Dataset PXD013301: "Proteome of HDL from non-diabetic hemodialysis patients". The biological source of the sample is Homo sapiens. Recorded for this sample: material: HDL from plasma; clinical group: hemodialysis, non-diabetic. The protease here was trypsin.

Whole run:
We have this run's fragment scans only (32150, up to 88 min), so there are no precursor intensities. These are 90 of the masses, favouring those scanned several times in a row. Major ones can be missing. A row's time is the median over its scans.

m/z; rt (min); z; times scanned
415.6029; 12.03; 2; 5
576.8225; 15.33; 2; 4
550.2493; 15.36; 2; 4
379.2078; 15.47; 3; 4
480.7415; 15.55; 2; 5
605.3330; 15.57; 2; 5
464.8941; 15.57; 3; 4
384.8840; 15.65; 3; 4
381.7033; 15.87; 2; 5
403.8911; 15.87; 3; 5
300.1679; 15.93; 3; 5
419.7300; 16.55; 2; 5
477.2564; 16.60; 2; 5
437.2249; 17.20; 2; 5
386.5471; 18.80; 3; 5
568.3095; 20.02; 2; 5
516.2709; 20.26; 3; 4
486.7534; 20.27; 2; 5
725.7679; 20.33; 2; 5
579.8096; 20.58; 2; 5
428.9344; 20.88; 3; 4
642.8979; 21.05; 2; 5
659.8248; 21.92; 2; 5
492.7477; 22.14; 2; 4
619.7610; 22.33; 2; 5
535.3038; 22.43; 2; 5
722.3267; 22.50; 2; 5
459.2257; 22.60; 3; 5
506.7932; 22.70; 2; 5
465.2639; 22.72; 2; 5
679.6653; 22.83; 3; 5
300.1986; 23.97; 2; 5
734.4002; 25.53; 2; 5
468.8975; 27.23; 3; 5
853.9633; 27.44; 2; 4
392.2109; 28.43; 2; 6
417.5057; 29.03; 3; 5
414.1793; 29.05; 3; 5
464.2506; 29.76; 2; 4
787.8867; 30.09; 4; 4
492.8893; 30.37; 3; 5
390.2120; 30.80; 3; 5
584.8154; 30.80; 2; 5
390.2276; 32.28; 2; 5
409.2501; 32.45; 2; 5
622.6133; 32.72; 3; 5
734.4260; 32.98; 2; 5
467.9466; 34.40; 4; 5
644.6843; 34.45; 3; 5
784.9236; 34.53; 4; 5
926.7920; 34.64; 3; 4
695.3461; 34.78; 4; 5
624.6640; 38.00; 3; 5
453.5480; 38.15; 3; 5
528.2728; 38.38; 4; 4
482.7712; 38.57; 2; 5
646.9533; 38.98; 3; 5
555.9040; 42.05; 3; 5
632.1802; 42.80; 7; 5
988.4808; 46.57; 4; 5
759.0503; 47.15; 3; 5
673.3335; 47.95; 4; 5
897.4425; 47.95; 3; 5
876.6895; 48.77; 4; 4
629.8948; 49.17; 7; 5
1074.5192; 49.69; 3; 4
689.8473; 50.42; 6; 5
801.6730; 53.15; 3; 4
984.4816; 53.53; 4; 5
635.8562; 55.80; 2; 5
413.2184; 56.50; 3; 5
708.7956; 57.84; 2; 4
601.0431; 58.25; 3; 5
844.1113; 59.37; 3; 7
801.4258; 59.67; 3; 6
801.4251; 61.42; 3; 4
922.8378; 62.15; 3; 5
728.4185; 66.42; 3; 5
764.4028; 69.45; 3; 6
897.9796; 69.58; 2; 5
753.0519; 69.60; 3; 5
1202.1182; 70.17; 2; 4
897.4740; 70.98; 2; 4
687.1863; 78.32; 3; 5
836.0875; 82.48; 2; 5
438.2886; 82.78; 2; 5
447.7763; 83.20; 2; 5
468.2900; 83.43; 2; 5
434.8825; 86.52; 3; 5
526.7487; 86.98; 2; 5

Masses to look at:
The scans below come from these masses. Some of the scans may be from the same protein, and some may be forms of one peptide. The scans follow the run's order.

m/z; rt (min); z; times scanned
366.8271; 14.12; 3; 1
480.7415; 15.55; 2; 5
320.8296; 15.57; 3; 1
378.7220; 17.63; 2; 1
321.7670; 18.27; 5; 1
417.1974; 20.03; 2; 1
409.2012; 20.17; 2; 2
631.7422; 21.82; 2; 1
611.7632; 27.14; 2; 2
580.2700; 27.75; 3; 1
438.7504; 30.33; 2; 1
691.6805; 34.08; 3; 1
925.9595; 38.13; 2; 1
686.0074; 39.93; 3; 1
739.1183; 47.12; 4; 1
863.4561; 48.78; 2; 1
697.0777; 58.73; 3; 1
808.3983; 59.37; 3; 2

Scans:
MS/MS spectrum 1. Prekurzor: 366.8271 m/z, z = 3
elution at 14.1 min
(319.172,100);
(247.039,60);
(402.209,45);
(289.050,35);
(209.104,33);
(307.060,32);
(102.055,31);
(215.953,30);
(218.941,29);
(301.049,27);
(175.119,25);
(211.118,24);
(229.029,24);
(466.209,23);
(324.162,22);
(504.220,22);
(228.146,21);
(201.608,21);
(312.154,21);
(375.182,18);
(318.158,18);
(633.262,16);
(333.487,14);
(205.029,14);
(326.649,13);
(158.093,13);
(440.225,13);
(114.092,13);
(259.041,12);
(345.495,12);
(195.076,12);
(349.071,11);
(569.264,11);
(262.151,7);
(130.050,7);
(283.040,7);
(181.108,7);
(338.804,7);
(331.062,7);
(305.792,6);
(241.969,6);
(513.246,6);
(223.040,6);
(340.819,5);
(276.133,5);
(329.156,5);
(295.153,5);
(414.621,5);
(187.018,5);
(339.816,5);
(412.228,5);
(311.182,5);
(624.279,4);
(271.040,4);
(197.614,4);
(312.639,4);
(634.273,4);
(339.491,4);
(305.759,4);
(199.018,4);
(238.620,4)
Peak annotations:
mz,ion
102.055,immonium E
158.093,y1-NH3
175.119,y1
211.118,b2-NH3
228.146,b2
262.151,y2
311.182,b3-CH4SO
319.172,y3
345.495,prec-CH4SO+++
375.182,b3
402.209,y4-CH4SO
440.225,b4-CH4SO
466.209,y4
504.220,b4
569.264,b5-CH4SO
633.262,b5
Proposed sequence: ARM(ox)EEM(ox)GSR (high, 99%)

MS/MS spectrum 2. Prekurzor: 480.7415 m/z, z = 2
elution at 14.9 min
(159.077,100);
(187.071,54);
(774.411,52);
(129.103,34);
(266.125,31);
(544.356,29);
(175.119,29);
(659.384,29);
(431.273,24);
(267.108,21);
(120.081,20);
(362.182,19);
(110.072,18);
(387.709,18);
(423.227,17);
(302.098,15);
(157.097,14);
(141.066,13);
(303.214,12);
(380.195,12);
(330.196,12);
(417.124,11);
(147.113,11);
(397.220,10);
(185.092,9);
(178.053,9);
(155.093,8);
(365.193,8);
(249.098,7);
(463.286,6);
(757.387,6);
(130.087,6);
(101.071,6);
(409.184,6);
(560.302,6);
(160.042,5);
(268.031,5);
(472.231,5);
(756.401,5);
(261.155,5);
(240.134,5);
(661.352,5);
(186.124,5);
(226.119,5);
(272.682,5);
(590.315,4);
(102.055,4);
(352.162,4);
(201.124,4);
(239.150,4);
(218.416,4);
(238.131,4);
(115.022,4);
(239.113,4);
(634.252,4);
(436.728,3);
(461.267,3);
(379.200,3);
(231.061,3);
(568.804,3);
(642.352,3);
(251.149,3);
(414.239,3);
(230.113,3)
Peak annotations:
mz,ion
101.071,immonium Q
159.077,a2
175.119,y1
187.071,b2
231.061,int. DD
272.682,y4++
302.098,b3
303.214,y2
330.196,y5++
379.200,y6-NH3++
387.709,y6++
417.124,b4
423.227,y7++
431.273,y3
472.231,prec-NH3++
544.356,y4
642.352,y5-NH3
659.384,y5
756.401,y6-H2O
757.387,y6-NH3
774.411,y6
Proposed sequence: DADDLQKR (high, 99%)

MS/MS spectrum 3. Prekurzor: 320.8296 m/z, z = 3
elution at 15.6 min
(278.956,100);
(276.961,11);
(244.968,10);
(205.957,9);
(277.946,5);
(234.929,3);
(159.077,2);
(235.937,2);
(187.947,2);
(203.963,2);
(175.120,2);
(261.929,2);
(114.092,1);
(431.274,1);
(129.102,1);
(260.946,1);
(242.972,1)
Peak annotations:
mz,ion
159.077,a2
175.120,y1
431.274,y3
Proposed sequence: DADDLQKR (fairly high, 90%)

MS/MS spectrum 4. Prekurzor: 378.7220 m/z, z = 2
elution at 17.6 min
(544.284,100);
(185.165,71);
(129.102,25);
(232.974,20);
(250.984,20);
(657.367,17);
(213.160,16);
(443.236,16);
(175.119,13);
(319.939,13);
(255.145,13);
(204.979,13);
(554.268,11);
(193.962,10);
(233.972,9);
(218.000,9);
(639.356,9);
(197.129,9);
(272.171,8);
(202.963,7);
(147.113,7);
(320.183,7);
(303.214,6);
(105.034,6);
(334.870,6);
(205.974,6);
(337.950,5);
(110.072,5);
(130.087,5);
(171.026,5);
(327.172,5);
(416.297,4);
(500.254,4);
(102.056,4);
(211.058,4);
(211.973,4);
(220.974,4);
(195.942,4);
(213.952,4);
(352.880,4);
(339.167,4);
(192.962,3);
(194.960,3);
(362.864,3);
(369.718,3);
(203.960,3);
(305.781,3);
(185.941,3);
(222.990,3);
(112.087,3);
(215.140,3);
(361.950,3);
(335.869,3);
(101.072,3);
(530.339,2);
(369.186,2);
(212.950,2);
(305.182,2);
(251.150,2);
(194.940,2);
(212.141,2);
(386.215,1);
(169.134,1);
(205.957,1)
Peak annotations:
mz,ion
112.087,immonium R-NH3
175.119,y1
185.165,a2
197.129,int. LT-H2O
213.160,b2
215.140,int. LT
255.145,y2-NH3
272.171,y2
320.183,y6-H2O++
369.186,y3-NH3
369.718,prec-H2O++
386.215,y3
443.236,y4
544.284,y5
639.356,y6-H2O
657.367,y6
Proposed sequence: VLTGNPR (high, 99%)

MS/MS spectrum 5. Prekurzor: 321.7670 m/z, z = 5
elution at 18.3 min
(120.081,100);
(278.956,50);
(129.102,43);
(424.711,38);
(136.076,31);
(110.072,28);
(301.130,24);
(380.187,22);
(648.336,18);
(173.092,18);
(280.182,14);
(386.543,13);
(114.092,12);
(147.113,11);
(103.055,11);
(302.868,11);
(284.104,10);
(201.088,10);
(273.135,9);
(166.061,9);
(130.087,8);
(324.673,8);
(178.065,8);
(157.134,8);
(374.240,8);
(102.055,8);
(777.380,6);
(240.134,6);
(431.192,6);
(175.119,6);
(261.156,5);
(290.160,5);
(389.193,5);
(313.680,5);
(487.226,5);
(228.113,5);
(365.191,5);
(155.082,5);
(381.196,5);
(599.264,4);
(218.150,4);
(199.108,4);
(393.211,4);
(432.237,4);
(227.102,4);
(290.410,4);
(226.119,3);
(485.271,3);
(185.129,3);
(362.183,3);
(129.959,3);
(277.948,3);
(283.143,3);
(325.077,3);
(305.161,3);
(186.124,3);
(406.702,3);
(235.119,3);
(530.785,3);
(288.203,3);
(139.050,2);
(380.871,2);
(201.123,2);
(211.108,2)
Peak annotations:
mz,ion
102.055,immonium E
110.072,immonium H
120.081,immonium F
129.102,y1-H2O
130.087,y1-NH3
136.076,immonium Y
147.113,y1
261.156,y2
280.182,y5++
283.143,a2
374.240,y3
386.543,y10+++
393.211,y7-H2O++
530.785,y9++
599.264,int. PEKED
Proposed sequence: FYHPEKEDGKLNK (high, 99%)

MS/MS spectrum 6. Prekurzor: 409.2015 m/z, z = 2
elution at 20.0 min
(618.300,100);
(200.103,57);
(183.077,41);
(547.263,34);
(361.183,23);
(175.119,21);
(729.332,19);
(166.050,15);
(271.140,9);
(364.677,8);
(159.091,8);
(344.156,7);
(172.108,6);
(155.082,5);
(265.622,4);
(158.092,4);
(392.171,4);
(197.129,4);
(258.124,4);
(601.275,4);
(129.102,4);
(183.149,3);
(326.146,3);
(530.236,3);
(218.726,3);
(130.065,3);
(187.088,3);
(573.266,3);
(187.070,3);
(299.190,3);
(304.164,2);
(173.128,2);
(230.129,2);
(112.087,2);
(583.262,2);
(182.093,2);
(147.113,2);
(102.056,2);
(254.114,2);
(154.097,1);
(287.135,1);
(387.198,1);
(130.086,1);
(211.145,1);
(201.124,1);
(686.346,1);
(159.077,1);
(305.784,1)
Peak annotations:
mz,ion
102.056,immonium E
112.087,immonium R-NH3
158.092,y1-NH3
159.077,int. GE-CO
159.091,immonium W
172.108,a2
175.119,y1
182.093,b2-H2O
183.077,b2-NH3
187.070,int. GE
200.103,b2
230.129,int. AW-CO
254.114,b3-NH3
258.124,int. AW
265.622,y4-NH3++
271.140,b3
287.135,y2-NH3
304.164,y2
344.156,y3-NH3
361.183,y3
364.677,y6-H2O++
530.236,y4-NH3
547.263,y4
601.275,y5-NH3
618.300,y5
729.332,y6-NH3
Proposed sequence: AQAWGER (high, 99%)

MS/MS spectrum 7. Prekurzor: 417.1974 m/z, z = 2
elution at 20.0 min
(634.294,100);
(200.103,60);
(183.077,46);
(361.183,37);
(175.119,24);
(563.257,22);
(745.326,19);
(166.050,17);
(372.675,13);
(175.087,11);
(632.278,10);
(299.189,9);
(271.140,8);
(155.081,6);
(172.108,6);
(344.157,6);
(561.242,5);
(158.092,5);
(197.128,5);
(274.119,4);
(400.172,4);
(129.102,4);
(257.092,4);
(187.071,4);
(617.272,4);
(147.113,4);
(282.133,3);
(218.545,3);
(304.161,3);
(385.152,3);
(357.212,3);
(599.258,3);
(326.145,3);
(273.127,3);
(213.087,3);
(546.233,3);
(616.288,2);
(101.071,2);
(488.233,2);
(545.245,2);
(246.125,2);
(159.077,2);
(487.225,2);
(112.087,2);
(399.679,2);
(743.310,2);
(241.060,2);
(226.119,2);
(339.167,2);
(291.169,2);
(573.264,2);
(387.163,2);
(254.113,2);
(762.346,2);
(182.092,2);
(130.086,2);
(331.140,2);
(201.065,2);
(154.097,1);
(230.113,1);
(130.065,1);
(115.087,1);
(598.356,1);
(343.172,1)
Against scan 6, this peptide measures about 15.99 Da heavier. The peaks in common include scan 6's b2, b3, y1, y2 and y3. Shifted by that mass: that scan's y4 to 563.257, y5 to 634.294.
Peak annotations:
mz,ion
101.071,immonium Q
112.087,immonium R-NH3
158.092,y1-NH3
159.077,int. GE-CO
172.108,a2
175.119,y1
182.092,b2-H2O
183.077,b2-NH3
187.071,int. GE
200.103,b2
246.125,int. AW(ox)-CO
254.113,b3-NH3
271.140,b3
273.127,y4-H2O++
274.119,int. AW(ox)
282.133,y4++
304.161,y2
331.140,int. AW(ox)G
343.172,y3-H2O
344.157,y3-NH3
361.183,y3
372.675,y6-H2O++
545.245,y4-H2O
546.233,y4-NH3
563.257,y4
616.288,y5-H2O
617.272,y5-NH3
634.294,y5
745.326,y6-NH3
762.346,y6
Proposed sequence: AQAW(ox)GER (fairly high, 90%)

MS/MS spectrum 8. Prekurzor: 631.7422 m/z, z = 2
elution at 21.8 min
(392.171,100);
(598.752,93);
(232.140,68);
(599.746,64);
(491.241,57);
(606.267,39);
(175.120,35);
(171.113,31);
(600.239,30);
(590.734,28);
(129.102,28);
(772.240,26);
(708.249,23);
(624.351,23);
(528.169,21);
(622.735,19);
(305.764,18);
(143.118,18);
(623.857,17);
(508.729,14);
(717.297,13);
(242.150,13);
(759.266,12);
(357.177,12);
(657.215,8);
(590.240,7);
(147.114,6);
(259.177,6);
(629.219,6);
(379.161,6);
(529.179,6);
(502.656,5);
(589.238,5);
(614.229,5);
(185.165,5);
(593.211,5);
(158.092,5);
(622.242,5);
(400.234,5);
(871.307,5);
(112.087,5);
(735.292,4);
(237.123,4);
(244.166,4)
Peak annotations:
mz,ion
112.087,immonium R-NH3
143.118,a2
158.092,y1-NH3
171.113,b2
175.120,y1
232.140,y2
242.150,b3
357.177,b4
392.171,y3
491.241,y4
502.656,y8-NH3++
589.238,y5-NH3
593.211,b6-CH4SO
606.267,y5
622.735,prec-H2O++
629.219,a6
657.215,b6
759.266,y6
772.240,b7
871.307,b8
Proposed sequence: LGADM(ox)EDVC(cam)GR + an aluminium ion in place of three protons (+23.958 Da) (site open) (fairly high, 90%)

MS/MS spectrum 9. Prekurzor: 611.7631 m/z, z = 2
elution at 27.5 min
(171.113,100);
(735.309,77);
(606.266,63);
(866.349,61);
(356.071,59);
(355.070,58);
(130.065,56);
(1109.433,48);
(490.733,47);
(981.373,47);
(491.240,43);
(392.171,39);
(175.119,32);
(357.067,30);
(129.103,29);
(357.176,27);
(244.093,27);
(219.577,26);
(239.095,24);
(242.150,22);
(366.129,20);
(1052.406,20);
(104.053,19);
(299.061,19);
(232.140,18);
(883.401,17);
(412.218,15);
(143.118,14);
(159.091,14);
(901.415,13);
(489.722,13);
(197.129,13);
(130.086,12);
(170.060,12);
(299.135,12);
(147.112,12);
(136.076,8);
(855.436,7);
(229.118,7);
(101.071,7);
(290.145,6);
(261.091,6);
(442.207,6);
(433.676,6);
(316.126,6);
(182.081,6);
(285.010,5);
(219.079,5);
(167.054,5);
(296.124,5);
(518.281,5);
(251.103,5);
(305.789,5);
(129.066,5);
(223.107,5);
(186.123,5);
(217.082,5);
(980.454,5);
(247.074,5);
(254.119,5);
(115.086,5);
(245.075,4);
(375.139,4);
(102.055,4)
Relative to scan 8, this peptide measures about 39.96 Da lighter. Shared peaks include scan 8's b2, b3, b4, y1, y2, y3, y4 and y5.
Peak annotations:
mz,ion
101.071,int. GA-CO
102.055,immonium E
104.053,immonium M
129.066,int. GA
143.118,a2
171.113,b2
175.119,y1
217.082,int. ED-CO
219.079,int. DM-CO
232.140,y2
242.150,b3
244.093,int. GAD
245.075,int. ED
247.074,int. DM
261.091,int. ME
357.176,b4
392.171,y3
433.676,y7++
491.240,y4
606.266,y5
735.309,y6
866.349,y7
981.373,y8
1052.406,y9
1109.433,y10
Proposed sequence: LGADMEDVC(cam)GR (high, 99%)

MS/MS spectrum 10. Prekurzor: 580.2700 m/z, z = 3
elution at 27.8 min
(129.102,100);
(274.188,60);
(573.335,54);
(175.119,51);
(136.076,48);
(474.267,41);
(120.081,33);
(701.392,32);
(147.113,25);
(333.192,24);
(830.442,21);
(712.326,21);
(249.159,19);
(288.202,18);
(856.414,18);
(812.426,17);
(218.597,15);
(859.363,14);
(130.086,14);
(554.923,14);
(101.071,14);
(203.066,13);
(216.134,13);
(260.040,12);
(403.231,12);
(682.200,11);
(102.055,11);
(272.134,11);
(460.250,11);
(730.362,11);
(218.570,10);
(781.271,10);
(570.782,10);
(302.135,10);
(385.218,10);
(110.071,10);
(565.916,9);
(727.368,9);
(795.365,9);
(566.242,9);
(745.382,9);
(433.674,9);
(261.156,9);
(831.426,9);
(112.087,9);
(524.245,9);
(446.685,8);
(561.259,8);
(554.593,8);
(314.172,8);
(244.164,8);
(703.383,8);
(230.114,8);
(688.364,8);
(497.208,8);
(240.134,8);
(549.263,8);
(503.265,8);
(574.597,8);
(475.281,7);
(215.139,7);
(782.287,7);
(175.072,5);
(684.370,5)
Peak annotations:
mz,ion
101.071,immonium Q
102.055,immonium E
112.087,immonium R-NH3
175.119,y1
272.134,b2
274.188,y2
385.218,b3
403.231,y3
474.267,y4
573.335,y5
574.597,prec-NH3+++
682.200,b5
684.370,y6-NH3
701.392,y6
781.271,b6
812.426,y7-H2O
830.442,y7
Proposed sequence: DRLDEVKEQVAEVR with an iron(III) ion in place of three protons (+52.911 Da); the site is not settled (fairly high, 90%)

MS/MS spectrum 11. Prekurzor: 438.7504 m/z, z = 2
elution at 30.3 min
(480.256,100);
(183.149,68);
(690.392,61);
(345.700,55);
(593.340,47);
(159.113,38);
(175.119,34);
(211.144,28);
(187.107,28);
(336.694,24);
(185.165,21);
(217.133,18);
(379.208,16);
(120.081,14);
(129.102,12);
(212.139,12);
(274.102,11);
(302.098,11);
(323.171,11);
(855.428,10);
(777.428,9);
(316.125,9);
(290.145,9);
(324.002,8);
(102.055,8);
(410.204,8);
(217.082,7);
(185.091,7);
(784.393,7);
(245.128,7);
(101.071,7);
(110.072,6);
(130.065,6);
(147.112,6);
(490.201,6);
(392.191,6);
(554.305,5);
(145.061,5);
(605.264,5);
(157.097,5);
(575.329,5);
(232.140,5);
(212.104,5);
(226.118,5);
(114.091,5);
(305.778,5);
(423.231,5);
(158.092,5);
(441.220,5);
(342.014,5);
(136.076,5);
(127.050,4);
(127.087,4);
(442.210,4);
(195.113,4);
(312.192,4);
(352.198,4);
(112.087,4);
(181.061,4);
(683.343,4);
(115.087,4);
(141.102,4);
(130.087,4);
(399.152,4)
Peak annotations:
mz,ion
112.087,immonium R-NH3
120.081,immonium F
157.097,int. SP-CO
158.092,y1-NH3
159.113,a2
175.119,y1
183.149,int. PL-CO
185.091,int. SP
187.107,b2
211.144,int. PL
232.140,y2
312.192,int. PLT
336.694,y6-H2O++
345.700,y6++
379.208,y3
480.256,y4
575.329,y5-H2O
593.340,y5
690.392,y6
777.428,y7
Proposed sequence: VSPLTFGR (high, 99%)
Likely also present: LVPFATELHER [z=3] - y3 441.220, y4 554.305, y5 683.343, y6 784.393, y7 855.428

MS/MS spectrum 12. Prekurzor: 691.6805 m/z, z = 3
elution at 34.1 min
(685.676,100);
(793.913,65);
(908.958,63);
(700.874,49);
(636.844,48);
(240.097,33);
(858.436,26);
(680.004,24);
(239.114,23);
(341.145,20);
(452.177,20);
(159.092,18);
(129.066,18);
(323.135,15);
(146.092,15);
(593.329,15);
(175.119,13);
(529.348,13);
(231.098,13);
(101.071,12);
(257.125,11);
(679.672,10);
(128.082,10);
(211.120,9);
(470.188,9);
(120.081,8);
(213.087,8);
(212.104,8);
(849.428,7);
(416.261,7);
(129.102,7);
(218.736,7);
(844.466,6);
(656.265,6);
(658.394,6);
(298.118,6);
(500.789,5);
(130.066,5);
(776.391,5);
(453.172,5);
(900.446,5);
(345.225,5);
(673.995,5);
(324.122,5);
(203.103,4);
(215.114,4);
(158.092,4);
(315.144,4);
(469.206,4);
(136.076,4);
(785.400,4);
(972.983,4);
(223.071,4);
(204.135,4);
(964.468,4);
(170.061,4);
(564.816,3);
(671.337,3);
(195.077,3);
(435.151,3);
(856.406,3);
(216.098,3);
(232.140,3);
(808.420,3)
Peak annotations:
mz,ion
101.071,a1
158.092,y1-NH3
159.092,immonium W
175.119,y1
203.103,int. TE-CO
213.087,int. TE-H2O
215.114,y2-NH3
216.098,int. QS
231.098,int. TE
232.140,y2
239.114,b2-H2O
240.097,b2-NH3
257.125,b2
315.144,int. WQ
341.145,b3-NH3
345.225,y3
416.261,y4
469.206,b4-H2O
470.188,b4-NH3
500.789,y8++
529.348,y5
564.816,y9++
593.329,y10++
636.844,y11++
656.265,b5-NH3
658.394,y6
685.676,prec-H2O+++
700.874,y12++
785.400,y13-NH3++
793.913,y13++
844.466,y7
849.428,y14-H2O++
858.436,y14++
900.446,y15-NH3++
908.958,y15++
964.468,y16-NH3++
972.983,y16++
Proposed sequence: QQTEWQSGQRWELALGR (high, 99%)

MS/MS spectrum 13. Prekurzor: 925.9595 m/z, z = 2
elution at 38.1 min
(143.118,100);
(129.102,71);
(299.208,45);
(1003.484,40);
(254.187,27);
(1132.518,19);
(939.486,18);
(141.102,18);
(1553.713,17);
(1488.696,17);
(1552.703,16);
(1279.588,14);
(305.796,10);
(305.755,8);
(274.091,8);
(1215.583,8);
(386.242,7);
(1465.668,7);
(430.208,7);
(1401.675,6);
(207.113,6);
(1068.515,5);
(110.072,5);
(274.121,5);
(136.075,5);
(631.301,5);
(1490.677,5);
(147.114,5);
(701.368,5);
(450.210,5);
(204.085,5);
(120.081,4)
Peak annotations:
mz,ion
120.081,immonium F
143.118,a1
299.208,b2
386.242,b3
450.210,y3
631.301,y10-H2O++
701.368,b11++
939.486,y8-CH4SO
1003.484,y8
1132.518,y9
1279.588,y10
1401.675,y11-CH4SO
1465.668,y11
1488.696,y12-CH4SO
1552.703,y12
1553.713,y12 13C
Proposed sequence: (cam)-LKSWFEPLVEDM(ox)QR (very low, 20%); or LK(cam)SWFEPLVEDM(ox)QR (very low, 15%)

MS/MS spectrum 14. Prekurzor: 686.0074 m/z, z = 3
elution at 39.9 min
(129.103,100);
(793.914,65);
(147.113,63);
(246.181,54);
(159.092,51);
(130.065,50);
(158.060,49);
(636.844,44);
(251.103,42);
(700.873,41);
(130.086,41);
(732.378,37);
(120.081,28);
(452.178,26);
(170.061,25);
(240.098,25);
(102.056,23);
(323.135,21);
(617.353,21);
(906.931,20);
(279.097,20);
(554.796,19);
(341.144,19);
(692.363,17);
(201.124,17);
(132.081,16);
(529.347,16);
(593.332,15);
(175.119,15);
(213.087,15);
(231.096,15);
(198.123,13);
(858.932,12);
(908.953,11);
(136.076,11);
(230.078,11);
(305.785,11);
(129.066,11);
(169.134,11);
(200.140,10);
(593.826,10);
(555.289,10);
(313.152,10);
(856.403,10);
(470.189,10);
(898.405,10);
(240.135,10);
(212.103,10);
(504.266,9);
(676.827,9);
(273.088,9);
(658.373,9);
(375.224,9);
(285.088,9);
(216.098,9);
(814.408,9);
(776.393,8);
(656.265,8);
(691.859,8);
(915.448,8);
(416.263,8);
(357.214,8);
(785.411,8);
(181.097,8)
Relative to scan 12, the neutral mass is about 17.02 Da lighter. Recurring here: that scan's y1, y4, y5, y10++, y11++, y12++, y13++ and y15++. Shifted by that mass: scan 12's b2 to 240.098.
Peak annotations:
mz,ion
102.056,immonium E
159.092,immonium W
175.119,y1
212.103,a2
240.098,b2
313.152,a3
323.135,b3-H2O
341.144,b3
416.263,y4
452.178,b4-H2O
470.189,b4
529.347,y5
593.332,y10++
636.844,y11++
656.265,b5
692.363,y12-NH3++
700.873,y12++
793.914,y13++
856.403,b14++
908.953,y15++
Proposed sequence: (pyro)-QQTEWQSGQRWELALGR (high, 99%)

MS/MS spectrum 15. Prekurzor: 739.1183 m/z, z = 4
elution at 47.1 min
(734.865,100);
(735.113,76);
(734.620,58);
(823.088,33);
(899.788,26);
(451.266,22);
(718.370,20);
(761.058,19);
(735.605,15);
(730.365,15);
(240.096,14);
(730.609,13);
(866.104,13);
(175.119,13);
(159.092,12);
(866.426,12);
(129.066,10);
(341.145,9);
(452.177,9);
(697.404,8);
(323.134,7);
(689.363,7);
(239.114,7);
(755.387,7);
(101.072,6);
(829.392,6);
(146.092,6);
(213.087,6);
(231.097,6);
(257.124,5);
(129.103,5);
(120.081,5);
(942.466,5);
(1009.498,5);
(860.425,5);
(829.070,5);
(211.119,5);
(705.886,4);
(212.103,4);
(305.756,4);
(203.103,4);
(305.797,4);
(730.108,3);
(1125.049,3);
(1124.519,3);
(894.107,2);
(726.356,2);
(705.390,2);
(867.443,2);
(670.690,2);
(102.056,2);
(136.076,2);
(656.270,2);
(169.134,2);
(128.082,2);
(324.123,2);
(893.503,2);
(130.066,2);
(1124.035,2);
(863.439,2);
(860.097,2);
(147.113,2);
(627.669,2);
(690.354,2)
Peak annotations:
mz,ion
101.072,a1
102.056,immonium E
120.081,immonium F
136.076,immonium Y
159.092,immonium W
175.119,y1
203.103,int. TE-CO
213.087,int. TE-H2O
231.097,int. TE
239.114,b2-H2O
240.096,b2-NH3
257.124,b2
341.145,b3-NH3
451.266,y3
627.669,y14+++
656.270,b5-NH3
689.363,y16+++
705.390,y11++
718.370,y17+++
734.620,prec-H2O++++
734.865,prec-NH3++++
735.113,prec-NH3++++ 13C
761.058,y18+++
823.088,y19+++
829.392,b13++
866.104,y20+++
899.788,y21+++
942.466,y22+++
Proposed sequence: QQTEWQSGQRWELALGRFWDYLR (high, 99%)

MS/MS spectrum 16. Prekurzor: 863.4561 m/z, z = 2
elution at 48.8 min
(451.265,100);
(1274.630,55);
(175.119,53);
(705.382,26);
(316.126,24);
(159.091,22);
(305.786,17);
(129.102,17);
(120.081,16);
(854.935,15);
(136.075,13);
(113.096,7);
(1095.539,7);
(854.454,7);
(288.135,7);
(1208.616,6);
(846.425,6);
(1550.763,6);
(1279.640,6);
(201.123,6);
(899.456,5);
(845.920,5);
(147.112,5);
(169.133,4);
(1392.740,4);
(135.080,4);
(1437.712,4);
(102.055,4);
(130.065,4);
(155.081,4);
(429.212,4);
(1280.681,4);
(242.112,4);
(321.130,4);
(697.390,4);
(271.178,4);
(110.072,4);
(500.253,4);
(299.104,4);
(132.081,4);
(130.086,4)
Peak annotations:
mz,ion
102.055,immonium E
120.081,immonium F
136.075,immonium Y
159.091,immonium W
175.119,y1
271.178,y2-NH3
288.135,a2
316.126,b2
429.212,b3
451.265,y3
500.253,b4
705.382,y11++
899.456,y6
1095.539,y8-NH3
1208.616,y9-NH3
1274.630,b10
1279.640,y10-NH3
1392.740,y11-NH3
1437.712,b11
1550.763,b12
Proposed sequence: WELALGRFWDYLR at M+1 (fairly high, 90%)

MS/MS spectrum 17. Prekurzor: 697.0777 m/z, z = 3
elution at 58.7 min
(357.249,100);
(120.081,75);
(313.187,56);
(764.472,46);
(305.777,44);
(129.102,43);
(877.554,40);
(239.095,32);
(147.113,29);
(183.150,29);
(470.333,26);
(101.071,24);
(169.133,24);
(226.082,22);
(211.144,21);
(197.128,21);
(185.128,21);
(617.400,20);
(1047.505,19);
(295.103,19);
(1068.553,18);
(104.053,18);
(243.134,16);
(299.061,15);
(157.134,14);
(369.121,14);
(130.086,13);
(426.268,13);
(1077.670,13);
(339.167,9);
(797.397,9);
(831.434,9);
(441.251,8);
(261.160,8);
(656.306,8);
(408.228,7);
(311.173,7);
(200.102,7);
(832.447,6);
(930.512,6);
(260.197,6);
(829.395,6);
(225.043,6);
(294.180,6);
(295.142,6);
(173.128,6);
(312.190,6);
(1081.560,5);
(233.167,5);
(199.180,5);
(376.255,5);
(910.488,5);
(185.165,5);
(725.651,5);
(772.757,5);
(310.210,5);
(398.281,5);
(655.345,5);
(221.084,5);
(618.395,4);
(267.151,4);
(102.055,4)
Peak annotations:
mz,ion
101.071,immonium Q
104.053,immonium M
120.081,immonium F
129.102,y1-H2O
130.086,y1-NH3
147.113,y1
157.134,a2
183.150,int. LP-CO
185.128,b2
200.102,int. AQ
211.144,int. LP
233.167,int. IF-CO
260.197,y2
261.160,int. IF
267.151,int. FF-CO
294.180,int. PLT-H2O
295.142,int. FF
312.190,int. PLT
313.187,b3
357.249,y3
408.228,int. IFF
426.268,b4
470.333,y4
617.400,y5
618.395,b6-H2O
764.472,y6
877.554,y7
1077.670,y9
1081.560,b11-H2O
Proposed sequence: IAQLPLTGSMSIIFFLPLK (high, 99%)

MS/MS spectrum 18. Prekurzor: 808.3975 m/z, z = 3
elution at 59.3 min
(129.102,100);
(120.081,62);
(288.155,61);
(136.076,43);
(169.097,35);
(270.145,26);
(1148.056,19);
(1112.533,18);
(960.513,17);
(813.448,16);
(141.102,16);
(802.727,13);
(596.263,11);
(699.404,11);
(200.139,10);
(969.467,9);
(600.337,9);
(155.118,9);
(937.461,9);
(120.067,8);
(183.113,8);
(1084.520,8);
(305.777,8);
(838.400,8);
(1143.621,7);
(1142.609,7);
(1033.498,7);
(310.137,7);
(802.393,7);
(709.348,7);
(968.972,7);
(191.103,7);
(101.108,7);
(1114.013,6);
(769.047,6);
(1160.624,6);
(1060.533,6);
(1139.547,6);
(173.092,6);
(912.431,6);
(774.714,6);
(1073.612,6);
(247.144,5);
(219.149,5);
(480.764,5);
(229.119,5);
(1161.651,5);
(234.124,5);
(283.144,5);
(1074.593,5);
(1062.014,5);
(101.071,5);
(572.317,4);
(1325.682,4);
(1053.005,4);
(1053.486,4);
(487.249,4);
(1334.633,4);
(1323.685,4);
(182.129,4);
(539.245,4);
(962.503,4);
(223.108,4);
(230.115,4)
Peak annotations:
mz,ion
101.108,a1
120.081,immonium F
129.102,y1-H2O
480.764,b9++
699.404,b7
802.393,prec-H2O+++
802.727,prec-NH3+++
813.448,b8
960.513,b9
1139.547,y20-NH3++
1148.056,y20++
Proposed sequence: KSLADLANFTPFPDEWTVEDK (low, 40%)

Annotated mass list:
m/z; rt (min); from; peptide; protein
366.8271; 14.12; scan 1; ARM(ox)EEM(ox)GSR; APOE
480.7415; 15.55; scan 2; DADDLQKR; APOE
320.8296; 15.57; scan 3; DADDLQKR; APOE
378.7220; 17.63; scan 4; VLTGNPR; SERPINF1
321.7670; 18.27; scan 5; FYHPEKEDGKLNK; C3
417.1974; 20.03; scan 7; AQAW(ox)GER; APOE
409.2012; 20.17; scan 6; AQAWGER; APOE
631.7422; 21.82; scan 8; LGADM(ox)EDVC(cam)GR with an aluminium ion in place of three protons (+23.958 Da) (unlocalised); APOE
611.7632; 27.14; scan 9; LGADMEDVC(cam)GR; APOE
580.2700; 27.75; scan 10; DRLDEVKEQVAEVR, carrying an iron(III) ion in place of three protons (+52.911 Da) at an undetermined site; APOE
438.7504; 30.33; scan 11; VSPLTFGR; CAVIN2
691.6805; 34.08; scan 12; QQTEWQSGQRWELALGR; APOE
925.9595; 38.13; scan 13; (cam)-LKSWFEPLVEDM(ox)QR (only a guess); APOE, if the peptide is right
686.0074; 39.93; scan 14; (pyro)-QQTEWQSGQRWELALGR; APOE
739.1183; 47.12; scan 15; QQTEWQSGQRWELALGRFWDYLR; APOE
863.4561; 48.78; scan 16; WELALGRFWDYLR at M+1; APOE
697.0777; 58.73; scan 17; IAQLPLTGSMSIIFFLPLK; SERPINF1
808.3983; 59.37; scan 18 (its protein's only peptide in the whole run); KSLADLANFTPFPDEWTVEDK (only a guess); RCOR2, if the peptide is right (rests on one peptide)

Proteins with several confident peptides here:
- Scans 1, 2, 3, 6, 7, 8, 9, 10, 12, 14, 15 and 16: 8 peptides of Apolipoprotein E (APOE, P02649). These scans cover residues 34-56, 122-132, 169-176, 225-231, 234-242 and 245-258 of its 317 residues. Scan 13 may belong here too.
- Scans 4 and 17: 2 peptides of Pigment epithelium-derived factor (SERPINF1, P36955). These scans cover residues 168-174 and 263-281 of its 418 residues.